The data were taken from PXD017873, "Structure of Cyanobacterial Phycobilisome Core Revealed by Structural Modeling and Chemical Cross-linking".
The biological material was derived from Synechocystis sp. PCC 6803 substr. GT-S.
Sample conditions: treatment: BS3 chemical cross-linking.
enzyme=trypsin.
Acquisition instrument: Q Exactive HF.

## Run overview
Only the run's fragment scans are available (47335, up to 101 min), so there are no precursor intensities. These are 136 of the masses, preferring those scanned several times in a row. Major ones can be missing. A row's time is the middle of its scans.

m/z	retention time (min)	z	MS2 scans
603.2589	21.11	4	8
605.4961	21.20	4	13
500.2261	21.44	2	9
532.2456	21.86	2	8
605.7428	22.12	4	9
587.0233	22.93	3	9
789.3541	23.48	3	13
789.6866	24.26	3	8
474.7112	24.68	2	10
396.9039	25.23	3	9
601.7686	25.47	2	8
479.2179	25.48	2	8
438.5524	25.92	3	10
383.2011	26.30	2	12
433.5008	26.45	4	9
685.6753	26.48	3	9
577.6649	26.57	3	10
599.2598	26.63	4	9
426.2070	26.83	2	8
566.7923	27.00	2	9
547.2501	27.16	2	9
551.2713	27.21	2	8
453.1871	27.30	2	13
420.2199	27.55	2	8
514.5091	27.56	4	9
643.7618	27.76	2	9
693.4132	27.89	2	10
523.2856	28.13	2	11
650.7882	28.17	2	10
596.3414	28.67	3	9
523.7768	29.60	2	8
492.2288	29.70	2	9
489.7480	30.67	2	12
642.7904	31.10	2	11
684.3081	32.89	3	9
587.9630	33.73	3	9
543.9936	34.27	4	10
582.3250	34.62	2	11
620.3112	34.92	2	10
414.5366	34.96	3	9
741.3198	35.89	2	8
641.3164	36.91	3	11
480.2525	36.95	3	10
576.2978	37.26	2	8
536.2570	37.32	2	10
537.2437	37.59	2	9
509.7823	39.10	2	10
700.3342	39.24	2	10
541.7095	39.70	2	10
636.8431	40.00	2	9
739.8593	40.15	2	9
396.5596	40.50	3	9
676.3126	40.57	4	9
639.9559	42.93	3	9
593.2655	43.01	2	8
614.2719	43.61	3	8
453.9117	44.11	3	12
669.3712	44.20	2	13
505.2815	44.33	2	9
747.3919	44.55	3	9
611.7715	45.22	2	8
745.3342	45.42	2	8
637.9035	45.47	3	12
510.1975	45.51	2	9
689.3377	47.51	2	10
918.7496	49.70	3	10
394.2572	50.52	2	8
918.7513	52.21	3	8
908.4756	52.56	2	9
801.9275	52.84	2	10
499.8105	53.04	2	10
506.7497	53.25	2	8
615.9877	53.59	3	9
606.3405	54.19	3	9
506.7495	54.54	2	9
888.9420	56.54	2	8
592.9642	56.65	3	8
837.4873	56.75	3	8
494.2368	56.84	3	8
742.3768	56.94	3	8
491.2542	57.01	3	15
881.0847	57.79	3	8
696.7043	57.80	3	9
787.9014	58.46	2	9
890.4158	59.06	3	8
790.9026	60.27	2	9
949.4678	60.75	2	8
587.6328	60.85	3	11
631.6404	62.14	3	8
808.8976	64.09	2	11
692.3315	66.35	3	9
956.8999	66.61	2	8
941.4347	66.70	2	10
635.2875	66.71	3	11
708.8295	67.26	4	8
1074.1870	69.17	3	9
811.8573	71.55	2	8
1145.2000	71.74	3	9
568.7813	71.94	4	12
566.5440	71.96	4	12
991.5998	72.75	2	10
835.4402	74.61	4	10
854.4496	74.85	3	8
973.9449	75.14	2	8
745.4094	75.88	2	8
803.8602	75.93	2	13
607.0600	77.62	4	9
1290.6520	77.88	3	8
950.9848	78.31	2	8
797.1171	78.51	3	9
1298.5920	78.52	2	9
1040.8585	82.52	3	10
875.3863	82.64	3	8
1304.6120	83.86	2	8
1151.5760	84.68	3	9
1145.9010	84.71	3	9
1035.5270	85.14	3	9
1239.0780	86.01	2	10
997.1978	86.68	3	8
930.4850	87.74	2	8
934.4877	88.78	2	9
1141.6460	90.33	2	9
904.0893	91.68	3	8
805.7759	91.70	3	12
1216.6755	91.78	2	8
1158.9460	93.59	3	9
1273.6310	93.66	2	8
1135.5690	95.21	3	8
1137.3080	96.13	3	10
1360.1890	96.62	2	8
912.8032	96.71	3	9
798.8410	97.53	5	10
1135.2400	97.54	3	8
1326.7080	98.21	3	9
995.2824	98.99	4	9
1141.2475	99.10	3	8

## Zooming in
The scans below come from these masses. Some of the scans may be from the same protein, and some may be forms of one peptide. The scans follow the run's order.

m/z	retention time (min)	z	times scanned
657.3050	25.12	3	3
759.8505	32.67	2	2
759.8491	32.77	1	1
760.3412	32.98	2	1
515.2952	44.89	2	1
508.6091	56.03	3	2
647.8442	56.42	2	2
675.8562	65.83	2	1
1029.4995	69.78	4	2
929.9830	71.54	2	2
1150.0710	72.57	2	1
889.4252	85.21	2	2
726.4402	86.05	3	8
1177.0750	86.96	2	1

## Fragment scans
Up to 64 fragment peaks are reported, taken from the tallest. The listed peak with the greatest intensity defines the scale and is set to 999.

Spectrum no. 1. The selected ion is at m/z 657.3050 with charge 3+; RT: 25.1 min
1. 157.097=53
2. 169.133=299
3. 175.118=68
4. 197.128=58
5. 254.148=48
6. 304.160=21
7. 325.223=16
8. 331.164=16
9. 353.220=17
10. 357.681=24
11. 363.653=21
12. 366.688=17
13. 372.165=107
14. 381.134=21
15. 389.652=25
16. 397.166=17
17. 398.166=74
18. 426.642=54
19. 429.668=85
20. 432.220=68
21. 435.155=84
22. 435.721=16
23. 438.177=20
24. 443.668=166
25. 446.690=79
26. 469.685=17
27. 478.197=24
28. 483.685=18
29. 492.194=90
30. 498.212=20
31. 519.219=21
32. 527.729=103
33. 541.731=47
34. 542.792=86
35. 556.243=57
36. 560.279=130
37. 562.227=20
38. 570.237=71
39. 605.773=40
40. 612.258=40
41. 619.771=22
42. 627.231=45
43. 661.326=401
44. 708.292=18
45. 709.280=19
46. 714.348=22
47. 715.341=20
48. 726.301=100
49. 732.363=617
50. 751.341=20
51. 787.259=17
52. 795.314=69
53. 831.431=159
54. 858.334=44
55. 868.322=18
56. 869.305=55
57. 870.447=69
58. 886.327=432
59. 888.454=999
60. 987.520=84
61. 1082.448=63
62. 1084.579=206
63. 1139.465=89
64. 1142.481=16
Fragment matches:
int. VG	157.097
int. PV-CO	169.133
y(1)	175.118
int. PV	197.128
int. PVG	254.148
y(2)	304.160
y(5)++	331.164
int. PVGV	353.220
y(6)-H2O++	357.681
b(6)++	363.653
y(6)++	366.688
b(3)	397.166
y(3)	432.220
b(7)-NH3++	435.155
y(8)-H2O++	435.721
b(7)++	443.668
b(8)-NH3++	483.685
b(8)++	492.194
b(4)	498.212
b(9)++	541.731
y(10)++	542.792
y(4)	560.279
b(10)++	570.237
b(5)	612.258
b(11)++	619.771
y(5)	661.326
b(6)-H2O	708.292
b(6)-NH3	709.280
y(6)-H2O	714.348
y(6)-NH3	715.341
b(6)	726.301
y(6)	732.363
y(7)	831.431
a(7)	858.334
b(7)-H2O	868.322
b(7)-NH3	869.305
y(8)-H2O	870.447
b(7)	886.327
y(8)	888.454
y(9)	987.520
b(9)	1082.448
y(10)	1084.579
b(10)	1139.465
Proposed sequence: VC(+57.02)HTNNC(+57.02)PVGVATQQER
ID confidence: 99%
Alternatives: -

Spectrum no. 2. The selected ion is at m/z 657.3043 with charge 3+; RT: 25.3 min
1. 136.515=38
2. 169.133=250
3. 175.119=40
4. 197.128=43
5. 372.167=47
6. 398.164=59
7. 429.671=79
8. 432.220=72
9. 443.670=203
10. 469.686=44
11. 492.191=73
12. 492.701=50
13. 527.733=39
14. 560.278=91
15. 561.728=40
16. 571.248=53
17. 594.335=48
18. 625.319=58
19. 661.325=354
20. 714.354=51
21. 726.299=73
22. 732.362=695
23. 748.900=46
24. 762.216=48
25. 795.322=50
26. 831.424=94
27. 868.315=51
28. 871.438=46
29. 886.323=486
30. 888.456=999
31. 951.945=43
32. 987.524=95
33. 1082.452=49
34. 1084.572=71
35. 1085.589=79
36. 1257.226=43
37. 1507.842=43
Same precursor as scan 1 and at about the same time. The peaks in common include scan 1's y(3), y(4), y(5), y(6), y(7), y(8), y(9) and y(10).
Fragment matches:
int. PV-CO	169.133
y(1)	175.119
int. PV	197.128
y(3)	432.220
b(7)++	443.670
b(8)++	492.191
y(4)	560.278
b(10)-NH3++	561.728
y(5)	661.325
y(6)-H2O	714.354
b(6)	726.299
y(6)	732.362
y(7)	831.424
b(7)-H2O	868.315
b(7)	886.323
y(8)	888.456
y(9)	987.524
b(9)	1082.452
y(10)	1084.572
Proposed sequence: VC(+57.02)HTNNC(+57.02)PVGVATQQER
ID confidence: 99%
Alternatives: -

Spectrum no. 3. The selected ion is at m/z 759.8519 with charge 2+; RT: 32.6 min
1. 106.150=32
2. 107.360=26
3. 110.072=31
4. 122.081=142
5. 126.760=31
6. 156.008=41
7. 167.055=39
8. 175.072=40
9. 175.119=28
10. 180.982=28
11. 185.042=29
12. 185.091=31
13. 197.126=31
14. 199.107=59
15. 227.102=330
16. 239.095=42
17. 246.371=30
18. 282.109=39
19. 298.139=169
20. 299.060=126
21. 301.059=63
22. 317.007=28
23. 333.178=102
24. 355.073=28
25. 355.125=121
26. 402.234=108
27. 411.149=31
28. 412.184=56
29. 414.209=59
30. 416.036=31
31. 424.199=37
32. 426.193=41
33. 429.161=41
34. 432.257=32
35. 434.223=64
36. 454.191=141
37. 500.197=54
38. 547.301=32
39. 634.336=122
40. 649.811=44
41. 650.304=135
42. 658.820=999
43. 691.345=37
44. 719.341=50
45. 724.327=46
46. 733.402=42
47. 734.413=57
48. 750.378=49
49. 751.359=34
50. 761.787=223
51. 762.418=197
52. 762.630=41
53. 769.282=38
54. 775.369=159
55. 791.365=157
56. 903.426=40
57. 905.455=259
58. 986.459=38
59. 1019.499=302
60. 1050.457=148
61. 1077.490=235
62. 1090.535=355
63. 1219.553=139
Fragment matches:
a(2)	175.072
int. SP	185.091
int. PE-CO	199.107
int. PE	227.102
b(3)-H2O	282.109
int. PEA	298.139
y(3)	333.178
b(4)-H2O	411.149
int. PEAN	412.184
b(4)	429.161
y(4)	434.223
b(5)	500.197
y(5)	547.301
y(6)	634.336
y(13)-H2O++	649.811
y(13)-NH3++	650.304
y(13)++	658.820
y(7)	733.402
y(9)	905.455
y(10)	1019.499
y(11)	1090.535
Proposed sequence: DSPEANGDVSLTGEK
ID confidence: 99%
Alternatives: -

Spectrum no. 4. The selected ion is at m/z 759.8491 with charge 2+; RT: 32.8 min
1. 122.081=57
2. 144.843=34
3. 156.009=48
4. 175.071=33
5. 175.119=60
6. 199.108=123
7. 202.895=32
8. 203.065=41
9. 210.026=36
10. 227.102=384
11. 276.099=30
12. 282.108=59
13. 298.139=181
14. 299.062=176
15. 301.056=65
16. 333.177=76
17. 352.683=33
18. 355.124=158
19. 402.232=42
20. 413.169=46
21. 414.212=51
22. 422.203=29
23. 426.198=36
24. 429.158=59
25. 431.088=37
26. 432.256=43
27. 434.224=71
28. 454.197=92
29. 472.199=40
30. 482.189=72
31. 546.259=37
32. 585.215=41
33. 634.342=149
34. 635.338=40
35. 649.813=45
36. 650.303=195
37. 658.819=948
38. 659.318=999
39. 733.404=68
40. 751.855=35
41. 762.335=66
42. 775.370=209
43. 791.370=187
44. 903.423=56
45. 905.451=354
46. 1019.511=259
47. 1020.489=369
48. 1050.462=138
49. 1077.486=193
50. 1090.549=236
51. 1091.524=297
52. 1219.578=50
The same precursor as scan 3 and at about the same time. The peaks in common include scan 3's y(3), y(4), y(6), y(7), y(9), y(10), y(11) and y(13)++.
Fragment matches:
a(2)	175.071
b(2)	203.065
b(3)-H2O	282.108
int. PEA	298.139
y(3)	333.177
b(4)	429.158
y(4)	434.224
b(5)-H2O	482.189
y(6)	634.342
y(13)-H2O++	649.813
y(13)-NH3++	650.303
y(13)++	658.819
y(13)++ isotope	659.318
y(7)	733.404
y(9)	905.451
y(10)	1019.511
y(11)	1090.549
y(12)	1219.578
Proposed sequence: DSPEANGDVSLTGEK
ID confidence: 99%
Alternatives: -

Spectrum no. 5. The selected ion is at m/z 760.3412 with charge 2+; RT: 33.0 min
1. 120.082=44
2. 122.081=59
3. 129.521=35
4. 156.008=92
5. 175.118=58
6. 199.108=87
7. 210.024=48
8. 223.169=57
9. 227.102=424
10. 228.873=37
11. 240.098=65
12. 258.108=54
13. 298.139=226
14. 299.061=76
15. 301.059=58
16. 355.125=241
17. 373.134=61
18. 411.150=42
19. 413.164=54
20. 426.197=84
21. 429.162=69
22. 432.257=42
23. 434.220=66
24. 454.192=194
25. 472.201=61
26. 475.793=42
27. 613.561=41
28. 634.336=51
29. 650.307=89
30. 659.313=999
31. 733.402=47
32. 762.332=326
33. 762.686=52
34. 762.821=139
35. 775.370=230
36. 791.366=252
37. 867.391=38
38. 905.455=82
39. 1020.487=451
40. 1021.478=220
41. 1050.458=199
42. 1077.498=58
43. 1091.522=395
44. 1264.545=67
Compared with scan 3, this peptide measures about 0.98 Da heavier. The peaks in common include that scan's b(4), y(4), y(6), y(7) and y(9). Shifted by that mass, divided by the ion's charge: scan 3's y(10) to 1020.487, y(11) to 1091.522, y(13)++ to 659.313.
Fragment matches:
int. PEA	298.139
int. EAN(+0.98)G	373.134
b(4)-H2O	411.150
int. PEAN(+0.98)	413.164
b(4)	429.162
y(4)	434.220
y(6)	634.336
y(13)-H2O++	650.307
y(13)++	659.313
y(7)	733.402
y(9)	905.455
y(10)	1020.487
y(11)	1091.522
Proposed sequence: DSPEAN(+0.98)GDVSLTGEK
ID confidence: 99%
Alternatives: -

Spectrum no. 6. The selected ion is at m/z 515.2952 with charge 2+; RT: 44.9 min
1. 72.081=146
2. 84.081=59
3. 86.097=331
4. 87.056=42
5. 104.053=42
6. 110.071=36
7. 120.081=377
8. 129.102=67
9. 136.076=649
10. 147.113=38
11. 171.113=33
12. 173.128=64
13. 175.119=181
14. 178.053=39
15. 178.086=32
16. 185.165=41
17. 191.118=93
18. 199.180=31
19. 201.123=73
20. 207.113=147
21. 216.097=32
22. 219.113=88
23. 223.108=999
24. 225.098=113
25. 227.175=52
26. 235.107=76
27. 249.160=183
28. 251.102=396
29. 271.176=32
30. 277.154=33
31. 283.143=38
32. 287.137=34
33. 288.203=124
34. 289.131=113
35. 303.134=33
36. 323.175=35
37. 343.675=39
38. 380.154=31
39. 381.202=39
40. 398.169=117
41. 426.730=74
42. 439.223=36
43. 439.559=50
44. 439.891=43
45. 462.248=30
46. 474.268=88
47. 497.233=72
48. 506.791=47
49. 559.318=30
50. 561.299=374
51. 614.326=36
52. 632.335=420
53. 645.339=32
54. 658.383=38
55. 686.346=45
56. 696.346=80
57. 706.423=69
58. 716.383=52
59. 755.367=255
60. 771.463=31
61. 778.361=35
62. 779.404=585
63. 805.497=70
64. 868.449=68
Fragment matches:
Imm-L/I	86.097
Imm-H	110.071
Imm-Y	136.076
a(2)	173.128
y(1)	175.119
b(2)	201.123
y(5)++	323.175
y(5)	645.339
y(6)	716.383
Proposed sequence: SLLAHLGYR
ID confidence: 90%
Alternatives: -
Further peaks fit a co-eluting peptide: SYFASGELR (2+), giving b(2) 251.102, y(2) 288.203, b(3) 398.169, y(4) 474.268, y(5) 561.299, y(6) 632.335, y(7) 779.404

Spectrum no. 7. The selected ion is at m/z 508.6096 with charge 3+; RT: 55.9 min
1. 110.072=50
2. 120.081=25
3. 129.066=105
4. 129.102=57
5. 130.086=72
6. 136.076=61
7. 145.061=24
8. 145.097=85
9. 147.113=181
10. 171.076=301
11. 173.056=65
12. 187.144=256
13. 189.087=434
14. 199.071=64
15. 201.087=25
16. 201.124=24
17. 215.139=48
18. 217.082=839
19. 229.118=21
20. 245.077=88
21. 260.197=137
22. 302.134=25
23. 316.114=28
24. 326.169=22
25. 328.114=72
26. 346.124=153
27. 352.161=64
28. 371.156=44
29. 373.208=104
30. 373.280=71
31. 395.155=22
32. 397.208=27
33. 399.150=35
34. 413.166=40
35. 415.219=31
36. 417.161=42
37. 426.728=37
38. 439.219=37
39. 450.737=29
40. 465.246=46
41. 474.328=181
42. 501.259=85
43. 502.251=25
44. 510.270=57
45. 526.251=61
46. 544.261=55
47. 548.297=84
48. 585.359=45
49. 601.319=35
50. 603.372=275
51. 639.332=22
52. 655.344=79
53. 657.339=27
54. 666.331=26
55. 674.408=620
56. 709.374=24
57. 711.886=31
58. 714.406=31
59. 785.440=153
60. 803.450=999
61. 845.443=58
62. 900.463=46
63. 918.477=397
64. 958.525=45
Fragment matches:
Imm-H	110.072
y(1)-H2O	129.102
y(1)-NH3	130.086
y(1)	147.113
a(2)	187.144
b(2)	215.139
y(3)	373.208
y(4)	502.251
y(9)++	548.297
y(5)	601.319
y(11)++	655.344
y(12)++	711.886
y(6)	714.406
y(7)	845.443
y(8)	958.525
Proposed sequence: TLDVHLMIVEPEK
ID confidence: 90%
Alternatives: -

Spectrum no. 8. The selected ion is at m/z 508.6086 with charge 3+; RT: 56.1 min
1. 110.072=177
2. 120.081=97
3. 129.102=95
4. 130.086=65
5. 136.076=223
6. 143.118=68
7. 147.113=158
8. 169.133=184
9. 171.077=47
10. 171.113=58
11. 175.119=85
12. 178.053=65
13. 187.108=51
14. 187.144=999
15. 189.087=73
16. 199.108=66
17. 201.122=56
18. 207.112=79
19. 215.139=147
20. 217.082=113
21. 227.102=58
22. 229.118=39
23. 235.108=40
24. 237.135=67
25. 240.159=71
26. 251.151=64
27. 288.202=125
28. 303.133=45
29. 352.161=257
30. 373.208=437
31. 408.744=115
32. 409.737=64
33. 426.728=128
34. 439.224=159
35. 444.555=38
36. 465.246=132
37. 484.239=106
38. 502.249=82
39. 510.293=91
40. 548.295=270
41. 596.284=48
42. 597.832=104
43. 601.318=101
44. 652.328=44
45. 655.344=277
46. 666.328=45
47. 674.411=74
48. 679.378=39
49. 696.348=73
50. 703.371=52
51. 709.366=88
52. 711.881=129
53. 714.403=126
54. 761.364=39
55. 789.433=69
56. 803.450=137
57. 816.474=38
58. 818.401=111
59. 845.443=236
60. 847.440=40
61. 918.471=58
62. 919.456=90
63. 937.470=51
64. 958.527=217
Same precursor as scan 7 and at about the same time. Shared peaks include scan 7's y(4), y(5), y(6), y(7), y(8), y(9)++, y(11)++ and y(12)++.
Fragment matches:
Imm-H	110.072
y(1)-H2O	129.102
y(1)-NH3	130.086
y(1)	147.113
y(3)++	187.108
a(2)	187.144
int. EP-CO	199.108
int. LD-CO	201.122
b(2)	215.139
int. EP	227.102
int. LD	229.118
int. VH	237.135
int. HL	251.151
int. DVH	352.161
y(3)	373.208
int. LDVH	465.246
y(4)-H2O	484.239
y(4)	502.249
y(9)++	548.295
y(10)++	597.832
y(5)	601.318
y(11)++	655.344
b(6)	679.378
y(12)-NH3++	703.371
y(12)++	711.881
y(6)	714.403
y(7)	845.443
y(8)	958.527
Proposed sequence: TLDVHLMIVEPEK
ID confidence: 99%
Alternatives: -

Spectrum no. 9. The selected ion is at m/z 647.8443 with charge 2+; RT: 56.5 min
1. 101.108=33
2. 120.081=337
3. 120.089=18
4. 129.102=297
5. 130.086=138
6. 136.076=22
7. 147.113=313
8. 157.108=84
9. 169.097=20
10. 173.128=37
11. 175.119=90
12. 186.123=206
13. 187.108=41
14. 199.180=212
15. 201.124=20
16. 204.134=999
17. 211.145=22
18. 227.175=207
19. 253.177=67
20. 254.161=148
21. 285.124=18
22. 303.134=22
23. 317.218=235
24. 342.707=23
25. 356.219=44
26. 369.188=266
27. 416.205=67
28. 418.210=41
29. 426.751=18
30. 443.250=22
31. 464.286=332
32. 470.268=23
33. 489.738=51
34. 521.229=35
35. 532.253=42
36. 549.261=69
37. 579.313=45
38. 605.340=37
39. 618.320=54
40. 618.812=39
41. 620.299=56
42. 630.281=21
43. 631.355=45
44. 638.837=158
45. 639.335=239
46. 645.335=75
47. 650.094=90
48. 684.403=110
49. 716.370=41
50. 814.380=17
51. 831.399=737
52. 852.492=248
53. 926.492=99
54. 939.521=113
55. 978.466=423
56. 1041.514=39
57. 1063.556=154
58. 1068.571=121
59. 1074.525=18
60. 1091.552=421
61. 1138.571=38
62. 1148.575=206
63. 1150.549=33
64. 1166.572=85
Fragment matches:
Imm-K	101.108
Imm-F	120.081
y(1)-H2O	129.102
y(1)-NH3	130.086
Imm-Y	136.076
y(1)	147.113
y(2)-H2O	186.123
y(2)-NH3	187.108
y(2)	204.134
b(2)	254.161
y(3)	317.218
b(3)	369.188
b(7)++	416.205
y(4)	464.286
b(8)++	489.738
b(4)	532.253
y(5)	579.313
precursor-H2O++	638.837
precursor-NH3++	639.335
b(5)	645.335
b(6)	716.370
b(7)-NH3	814.380
b(7)	831.399
y(8)	926.492
b(8)	978.466
a(9)	1063.556
b(9)-NH3	1074.525
b(9)	1091.552
y(10)	1138.571
b(10)	1148.575
Proposed sequence: RPDYIADFLGK
ID confidence: 99%
Alternatives: -

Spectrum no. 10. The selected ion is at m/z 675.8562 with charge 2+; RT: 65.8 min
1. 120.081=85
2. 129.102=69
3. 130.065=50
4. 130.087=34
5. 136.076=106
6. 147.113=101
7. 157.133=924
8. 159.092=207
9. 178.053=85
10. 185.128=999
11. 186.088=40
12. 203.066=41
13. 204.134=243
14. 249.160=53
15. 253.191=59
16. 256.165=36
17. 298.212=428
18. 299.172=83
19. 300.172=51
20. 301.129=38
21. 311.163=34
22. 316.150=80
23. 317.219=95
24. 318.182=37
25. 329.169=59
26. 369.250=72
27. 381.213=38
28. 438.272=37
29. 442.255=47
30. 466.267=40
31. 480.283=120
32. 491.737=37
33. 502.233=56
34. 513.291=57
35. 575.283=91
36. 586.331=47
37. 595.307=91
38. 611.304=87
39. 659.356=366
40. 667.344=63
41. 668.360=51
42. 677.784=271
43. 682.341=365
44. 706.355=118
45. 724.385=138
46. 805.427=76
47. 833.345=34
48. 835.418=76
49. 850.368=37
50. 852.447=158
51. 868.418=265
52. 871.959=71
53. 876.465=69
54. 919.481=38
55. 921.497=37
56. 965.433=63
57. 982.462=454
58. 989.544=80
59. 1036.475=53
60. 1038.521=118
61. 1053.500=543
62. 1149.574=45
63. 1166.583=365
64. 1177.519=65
Fragment matches:
y(1)-H2O	129.102
y(1)-NH3	130.087
Imm-Y	136.076
y(1)	147.113
a(2)	157.133
Imm-W	159.092
b(2)	185.128
int. AN	186.088
int. SD	203.066
y(2)	204.134
b(3)	298.212
int. LAN	299.172
int. NW	301.129
y(3)	317.219
b(4)	369.250
b(5)-NH3	466.267
y(4)	480.283
y(8)++	491.737
y(10)-NH3++	575.283
y(5)	595.307
precursor-NH3++	667.344
y(6)	682.341
y(7)	868.418
y(8)-NH3	965.433
y(8)	982.462
y(9)-NH3	1036.475
y(9)	1053.500
y(10)	1166.583
Proposed sequence: AILANWSDYLGK
ID confidence: 99%
Alternatives: -

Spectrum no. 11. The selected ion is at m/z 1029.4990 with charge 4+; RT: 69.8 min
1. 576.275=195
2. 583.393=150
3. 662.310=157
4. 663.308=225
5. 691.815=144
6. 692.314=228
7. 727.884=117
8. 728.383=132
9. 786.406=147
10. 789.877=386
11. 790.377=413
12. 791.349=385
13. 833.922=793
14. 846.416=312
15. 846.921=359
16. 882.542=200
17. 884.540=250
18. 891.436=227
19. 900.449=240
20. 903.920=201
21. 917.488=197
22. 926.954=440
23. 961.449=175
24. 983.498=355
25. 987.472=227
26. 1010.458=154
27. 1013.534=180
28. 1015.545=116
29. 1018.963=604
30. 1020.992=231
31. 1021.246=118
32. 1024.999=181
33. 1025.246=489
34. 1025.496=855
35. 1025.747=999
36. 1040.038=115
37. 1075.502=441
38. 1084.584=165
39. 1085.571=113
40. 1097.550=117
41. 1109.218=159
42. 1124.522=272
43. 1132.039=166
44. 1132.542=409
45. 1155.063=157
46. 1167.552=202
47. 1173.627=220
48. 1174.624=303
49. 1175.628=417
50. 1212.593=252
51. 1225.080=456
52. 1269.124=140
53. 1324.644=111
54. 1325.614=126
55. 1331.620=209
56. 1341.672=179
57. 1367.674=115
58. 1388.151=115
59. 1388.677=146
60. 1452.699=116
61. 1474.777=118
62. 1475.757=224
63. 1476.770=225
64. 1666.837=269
Fragment matches:
b(5)	662.310
b(11)++	663.308
b(12)++	691.815
b(12)++ isotope	692.314
y(13)++	727.884
y(13)++ isotope	728.383
y(7)	786.406
b(14)++	789.877
b(14)++ isotope	790.377
b(6)	791.349
y(15)++	833.922
b(15)++	846.416
b(15)++ isotope	846.921
y(16)++	891.436
y(8)	900.449
b(16)++	903.920
y(17)++	926.954
b(17)++	961.449
y(18)++	983.498
b(8)	987.472
b(18)-NH3++	1010.458
y(9)	1013.534
b(18)++	1018.963
precursor-H2O++++	1024.999
precursor-NH3++++	1025.246
precursor-NH3++++ isotope	1025.496
precursor-NH3++++ 2nd isotope	1025.747
y(19)++	1040.038
b(19)++	1075.502
y(10)	1084.584
y(20)++	1097.550
b(9)	1124.522
b(20)++	1132.039
b(20)++ isotope	1132.542
y(21)++	1155.063
b(21)++	1167.552
y(22)++	1212.593
b(22)++	1225.080
y(23)++	1269.124
y(12)-NH3	1324.644
b(11)	1325.614
y(12)	1341.672
y(27)++	1452.699
y(15)	1666.837
Proposed sequence: (-17.03)-QWLNHEPVHSNGPVLDDDILADPDIQEAINHQTTATK
ID confidence: 99%
Alternatives: -

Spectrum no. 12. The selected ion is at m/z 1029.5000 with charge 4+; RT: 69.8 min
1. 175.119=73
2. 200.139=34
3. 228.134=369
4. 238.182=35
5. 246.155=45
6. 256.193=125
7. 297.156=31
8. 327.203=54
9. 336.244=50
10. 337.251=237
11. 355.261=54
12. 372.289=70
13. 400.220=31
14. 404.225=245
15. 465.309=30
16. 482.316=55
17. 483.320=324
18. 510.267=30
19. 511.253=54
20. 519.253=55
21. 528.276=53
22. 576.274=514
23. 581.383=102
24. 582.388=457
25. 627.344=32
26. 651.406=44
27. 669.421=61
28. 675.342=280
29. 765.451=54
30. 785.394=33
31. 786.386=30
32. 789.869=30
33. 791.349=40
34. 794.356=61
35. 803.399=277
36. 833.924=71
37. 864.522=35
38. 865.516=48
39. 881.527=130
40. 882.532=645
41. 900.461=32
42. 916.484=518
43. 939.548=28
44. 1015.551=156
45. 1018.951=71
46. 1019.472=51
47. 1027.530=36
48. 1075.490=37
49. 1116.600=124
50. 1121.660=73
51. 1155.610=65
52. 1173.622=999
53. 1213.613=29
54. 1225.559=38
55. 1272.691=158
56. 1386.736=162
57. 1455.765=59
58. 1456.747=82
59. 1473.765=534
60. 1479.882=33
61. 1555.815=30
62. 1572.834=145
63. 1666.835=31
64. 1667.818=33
The same precursor as scan 11 and at about the same time. Recurring here: that scan's b(6), b(14)++, b(18)++, b(19)++, y(8), y(15) and y(15)++.
Fragment matches:
y(14)++	785.394
b(14)++	789.869
b(6)	791.349
y(15)++	833.924
y(8)	900.461
b(18)++	1018.951
b(19)++	1075.490
y(11)	1213.613
y(15)	1666.835
Proposed sequence: (-17.03)-QWLNHEPVHSNGPVLDDDILADPDIQEAINHQTTATK
ID confidence: 60%
Alternatives: something else (confidence 40%)

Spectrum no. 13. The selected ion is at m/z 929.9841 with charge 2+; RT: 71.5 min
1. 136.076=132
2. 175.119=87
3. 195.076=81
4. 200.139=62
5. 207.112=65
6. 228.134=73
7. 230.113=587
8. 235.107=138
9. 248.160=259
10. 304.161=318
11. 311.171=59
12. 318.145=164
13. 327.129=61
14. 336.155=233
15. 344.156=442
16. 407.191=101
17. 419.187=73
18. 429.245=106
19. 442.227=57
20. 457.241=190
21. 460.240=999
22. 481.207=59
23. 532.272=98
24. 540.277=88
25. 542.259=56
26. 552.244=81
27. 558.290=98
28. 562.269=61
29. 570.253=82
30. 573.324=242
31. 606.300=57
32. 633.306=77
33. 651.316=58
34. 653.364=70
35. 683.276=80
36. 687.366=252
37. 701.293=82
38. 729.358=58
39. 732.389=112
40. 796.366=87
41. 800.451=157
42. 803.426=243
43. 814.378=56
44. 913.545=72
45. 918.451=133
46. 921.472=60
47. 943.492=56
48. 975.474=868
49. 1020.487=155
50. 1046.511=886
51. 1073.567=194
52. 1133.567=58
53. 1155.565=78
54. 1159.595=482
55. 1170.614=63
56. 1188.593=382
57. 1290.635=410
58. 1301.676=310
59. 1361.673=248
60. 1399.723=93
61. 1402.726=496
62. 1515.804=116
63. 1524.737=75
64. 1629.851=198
Fragment matches:
int. NL-CO	200.139
int. NL	228.134
b(2)	230.113
y(2)	248.160
b(3)-NH3	327.129
b(3)	344.156
a(4)	429.245
y(4)-H2O	442.227
b(4)	457.241
y(4)	460.240
b(5)-H2O	540.277
b(5)	558.290
y(5)	573.324
b(6)-H2O	653.364
y(6)	687.366
y(7)	800.451
precursor-NH3++	921.472
y(9)	1073.567
b(10)-NH3	1155.565
y(10)	1188.593
y(11)	1301.676
b(12)	1399.723
y(12)	1402.726
y(13)	1515.804
y(14)	1629.851
Proposed sequence: TQNLTLDC(+57.02)LLNLPDTK
ID confidence: 99%
Alternatives: -
Further peaks fit a co-eluting peptide: YATYAMLAGDASILDER (2+), giving y(1) 175.119, b(2) 235.107, y(2) 304.161, b(3) 336.155, y(3) 419.187, y(4) 532.272, b(5) 570.253, b(6) 701.293, y(6) 732.389, y(7) 803.426, b(7) 814.378, y(8) 918.451, y(9) 975.474, y(10) 1046.511, y(11) 1159.595, y(12) 1290.635, y(13) 1361.673, y(14) 1524.737

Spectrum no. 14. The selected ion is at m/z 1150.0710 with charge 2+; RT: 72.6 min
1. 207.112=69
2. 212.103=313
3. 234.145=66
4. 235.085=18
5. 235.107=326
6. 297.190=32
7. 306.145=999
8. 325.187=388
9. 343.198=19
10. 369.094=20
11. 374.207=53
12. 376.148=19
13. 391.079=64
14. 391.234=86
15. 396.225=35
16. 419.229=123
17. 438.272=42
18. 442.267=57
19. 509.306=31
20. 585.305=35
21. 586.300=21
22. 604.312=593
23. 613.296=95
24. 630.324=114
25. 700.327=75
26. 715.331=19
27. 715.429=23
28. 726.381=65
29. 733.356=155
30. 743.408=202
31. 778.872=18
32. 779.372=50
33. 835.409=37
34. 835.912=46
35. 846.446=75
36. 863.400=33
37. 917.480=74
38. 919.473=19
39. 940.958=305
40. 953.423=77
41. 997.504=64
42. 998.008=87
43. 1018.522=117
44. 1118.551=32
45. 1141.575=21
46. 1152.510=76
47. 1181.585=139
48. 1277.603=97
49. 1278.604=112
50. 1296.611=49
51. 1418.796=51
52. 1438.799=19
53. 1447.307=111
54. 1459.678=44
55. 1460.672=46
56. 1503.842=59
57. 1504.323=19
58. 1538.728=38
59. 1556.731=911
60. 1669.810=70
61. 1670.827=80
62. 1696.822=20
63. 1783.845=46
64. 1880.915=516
Fragment matches:
a(2)	207.112
int. PN	212.103
y(2)	234.145
b(2)	235.107
b(3)	306.145
int. LPN	325.187
int. LPY	374.207
int. PYD	376.148
a(4)	391.234
int. ALPN	396.225
b(4)	419.229
int. LPNL	438.272
int. PNLPY	585.305
y(5)-H2O	586.300
y(5)	604.312
b(6)-NH3	613.296
b(6)	630.324
int. PNLPYD	700.327
b(7)-NH3	726.381
y(6)	733.356
b(7)	743.408
y(13)++	778.872
y(14)++	835.409
y(14)++ isotope	835.912
y(7)	846.446
y(8)	917.480
y(16)++	940.958
y(17)++	997.504
y(17)++ isotope	998.008
y(9)	1018.522
b(10)	1118.551
y(10)	1181.585
y(11)-H2O	1278.604
y(11)	1296.611
y(12)	1459.678
y(12) isotope	1460.672
y(13)-H2O	1538.728
y(13)	1556.731
y(14)	1669.810
y(14) isotope	1670.827
y(15)	1783.845
y(16)	1880.915
Proposed sequence: AYALPNLPYDYTALEPC(+57.02)ISK
ID confidence: 99%
Alternatives: -

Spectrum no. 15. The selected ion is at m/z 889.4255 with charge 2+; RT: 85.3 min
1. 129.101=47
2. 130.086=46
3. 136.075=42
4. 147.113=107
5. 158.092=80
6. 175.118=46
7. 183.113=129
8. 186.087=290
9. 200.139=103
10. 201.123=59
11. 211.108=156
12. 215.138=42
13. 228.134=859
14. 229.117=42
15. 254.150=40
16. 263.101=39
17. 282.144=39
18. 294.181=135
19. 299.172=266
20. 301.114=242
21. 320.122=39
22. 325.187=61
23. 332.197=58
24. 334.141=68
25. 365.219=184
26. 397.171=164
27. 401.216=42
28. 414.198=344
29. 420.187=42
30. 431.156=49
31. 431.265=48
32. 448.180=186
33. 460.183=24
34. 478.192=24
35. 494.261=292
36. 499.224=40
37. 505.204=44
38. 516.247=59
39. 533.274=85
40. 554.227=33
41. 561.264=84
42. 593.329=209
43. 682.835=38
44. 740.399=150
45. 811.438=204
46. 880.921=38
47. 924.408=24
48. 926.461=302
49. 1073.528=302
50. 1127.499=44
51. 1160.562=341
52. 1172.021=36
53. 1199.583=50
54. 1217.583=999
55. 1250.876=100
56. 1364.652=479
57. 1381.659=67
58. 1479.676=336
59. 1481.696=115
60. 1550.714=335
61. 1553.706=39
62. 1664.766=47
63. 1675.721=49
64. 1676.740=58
Fragment matches:
y(1)-H2O	129.101
y(1)-NH3	130.086
y(1)	147.113
int. NA-CO	158.092
int. NA	186.087
a(2)	200.139
int. VE-CO	201.123
b(2)-NH3	211.108
b(2)	228.134
int. VE	229.117
int. DF	263.101
b(3)-NH3	282.144
y(2)	294.181
b(3)	299.172
int. NAD	301.114
int. DFG	320.122
int. ADF	334.141
y(3)	365.219
b(4)-NH3	397.171
b(4)	414.198
int. NADF	448.180
y(4)	494.261
a(5)	533.274
b(5)	561.264
y(5)	593.329
y(12)++	682.835
y(6)	740.399
y(7)	811.438
y(8)	926.461
y(9)	1073.528
y(10)	1160.562
y(11)-H2O	1199.583
y(11)	1217.583
y(12)	1364.652
y(13)	1479.676
y(14)	1550.714
y(15)	1664.766
Proposed sequence: INADFGSFDAFVEAFK
ID confidence: 99%
Alternatives: -

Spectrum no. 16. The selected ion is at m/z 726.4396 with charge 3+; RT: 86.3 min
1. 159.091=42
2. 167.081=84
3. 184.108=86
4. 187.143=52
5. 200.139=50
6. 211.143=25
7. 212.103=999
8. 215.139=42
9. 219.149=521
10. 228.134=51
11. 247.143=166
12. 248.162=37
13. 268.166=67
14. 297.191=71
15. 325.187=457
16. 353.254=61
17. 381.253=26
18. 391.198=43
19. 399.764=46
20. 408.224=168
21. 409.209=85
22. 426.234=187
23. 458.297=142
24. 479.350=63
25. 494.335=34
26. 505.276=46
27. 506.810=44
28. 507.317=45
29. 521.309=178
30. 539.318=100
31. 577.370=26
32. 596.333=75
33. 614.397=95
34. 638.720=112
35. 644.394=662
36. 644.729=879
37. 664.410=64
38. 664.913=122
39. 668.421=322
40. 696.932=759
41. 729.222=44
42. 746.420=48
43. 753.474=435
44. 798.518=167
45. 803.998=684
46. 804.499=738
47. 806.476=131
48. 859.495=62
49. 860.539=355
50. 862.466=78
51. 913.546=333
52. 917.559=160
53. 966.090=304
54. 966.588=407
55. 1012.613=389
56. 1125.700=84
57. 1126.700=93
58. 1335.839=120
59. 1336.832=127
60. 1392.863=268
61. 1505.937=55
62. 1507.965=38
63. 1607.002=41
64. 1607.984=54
Fragment matches:
int. PN-CO	184.108
int. IT-CO	187.143
int. NI-CO	200.139
int. PL	211.143
int. PN	212.103
int. IT	215.139
a(2)	219.149
int. NI	228.134
b(2)	247.143
y(2)	248.162
int. IGP	268.166
int. PNI	325.187
y(7)++	399.764
int. PNIT	426.234
y(4)	458.297
y(9)++	506.810
int. PNITI	539.318
y(5)	614.397
y(18)+++	644.394
y(18)+++ isotope	644.729
y(12)++	668.421
y(13)++	696.932
y(14)++	753.474
y(7)	798.518
y(15)++	803.998
y(15)++ isotope	804.499
y(16)++	860.539
y(8)	913.546
y(17)++	917.559
y(18)++	966.090
y(18)++ isotope	966.588
y(9)	1012.613
y(10)	1125.700
y(10) isotope	1126.700
y(12)	1335.839
y(12) isotope	1336.832
y(13)	1392.863
y(14)	1505.937
y(15)	1607.002
Proposed sequence: FVPNITIGPLIVDAIRPLTK
ID confidence: 99%
Alternatives: -

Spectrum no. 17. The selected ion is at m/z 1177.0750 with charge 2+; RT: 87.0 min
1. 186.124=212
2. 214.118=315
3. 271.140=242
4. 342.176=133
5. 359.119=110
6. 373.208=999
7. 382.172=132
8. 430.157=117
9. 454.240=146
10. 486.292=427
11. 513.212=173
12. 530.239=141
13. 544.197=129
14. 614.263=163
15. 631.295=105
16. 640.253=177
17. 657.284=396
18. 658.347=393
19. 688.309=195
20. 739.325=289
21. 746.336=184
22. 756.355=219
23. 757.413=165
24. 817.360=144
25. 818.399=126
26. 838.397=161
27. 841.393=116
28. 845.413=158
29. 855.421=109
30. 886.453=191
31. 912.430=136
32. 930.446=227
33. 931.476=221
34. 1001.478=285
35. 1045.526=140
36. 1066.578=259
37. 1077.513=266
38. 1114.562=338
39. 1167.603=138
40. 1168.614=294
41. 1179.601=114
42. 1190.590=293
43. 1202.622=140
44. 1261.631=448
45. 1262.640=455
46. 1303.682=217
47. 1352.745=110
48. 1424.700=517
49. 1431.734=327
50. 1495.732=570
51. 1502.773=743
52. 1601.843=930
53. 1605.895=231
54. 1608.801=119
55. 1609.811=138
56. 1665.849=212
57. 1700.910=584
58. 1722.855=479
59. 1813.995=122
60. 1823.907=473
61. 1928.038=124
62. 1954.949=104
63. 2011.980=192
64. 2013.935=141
Fragment matches:
a(2)	186.124
b(2)	214.118
b(3)	271.140
b(4)	342.176
y(3)	373.208
b(5)-NH3	382.172
y(4)	486.292
b(6)-NH3	513.212
b(6)	530.239
b(7)-NH3	614.263
y(6)	658.347
b(8)	688.309
y(7)	757.413
b(10)-NH3	841.393
y(8)	886.453
b(11)-NH3	912.430
y(9)	1001.478
y(10)	1114.562
y(11)	1261.631
y(11) isotope	1262.640
y(12)	1424.700
y(13)	1495.732
y(15)	1665.849
y(16)	1722.855
y(17)	1823.907
y(18)	1954.949
y(19)	2011.980
Proposed sequence: NVGAGMTGGLAYFLDEVGDLPEK
ID confidence: 99%
Alternatives: -

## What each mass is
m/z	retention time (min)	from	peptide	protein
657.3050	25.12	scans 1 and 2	VC(+57.02)HTNNC(+57.02)PVGVATQQER	gltS
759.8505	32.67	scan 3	DSPEANGDVSLTGEK	gltS
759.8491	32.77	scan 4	DSPEANGDVSLTGEK	gltS
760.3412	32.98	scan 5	DSPEAN(+0.98)GDVSLTGEK	gltS
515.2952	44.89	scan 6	SLLAHLGYR	gltS
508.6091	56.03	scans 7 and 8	TLDVHLMIVEPEK	rpe
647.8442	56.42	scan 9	RPDYIADFLGK	sodB
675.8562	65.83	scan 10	AILANWSDYLGK	gltS
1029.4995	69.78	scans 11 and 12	(-17.03)-QWLNHEPVHSNGPVLDDDILADPDIQEAINHQTTATK	gltS
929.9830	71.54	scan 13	TQNLTLDC(+57.02)LLNLPDTK	gltS
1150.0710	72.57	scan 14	AYALPNLPYDYTALEPC(+57.02)ISK	sodB
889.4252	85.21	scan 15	INADFGSFDAFVEAFK	sodB
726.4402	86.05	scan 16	FVPNITIGPLIVDAIRPLTK	rpe
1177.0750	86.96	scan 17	NVGAGMTGGLAYFLDEVGDLPEK	gltS

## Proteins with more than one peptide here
- Scans 1, 2, 3, 4, 5, 6, 10, 11, 13 and 17: 7 peptides of Ferredoxin-dependent glutamate synthase 2 (gltS, P55038). These scans cover residues 1178-1194, 1219-1227, 1250-1265, 1269-1305, 1455-1477, 1515-1526 and 1537-1551 of its 1556 residues. Scan 12 may belong here too.
- Scans 7, 8 and 16: 2 peptides of Ribulose-phosphate 3-epimerase (rpe, P74061). These scans cover residues 43-62 and 64-76 of its 230 residues.
- Scans 9, 14 and 15: 3 peptides of Superoxide dismutase [Fe] (sodB, P77968). These scans cover residues 2-21, 102-117 and 175-185 of its 199 residues.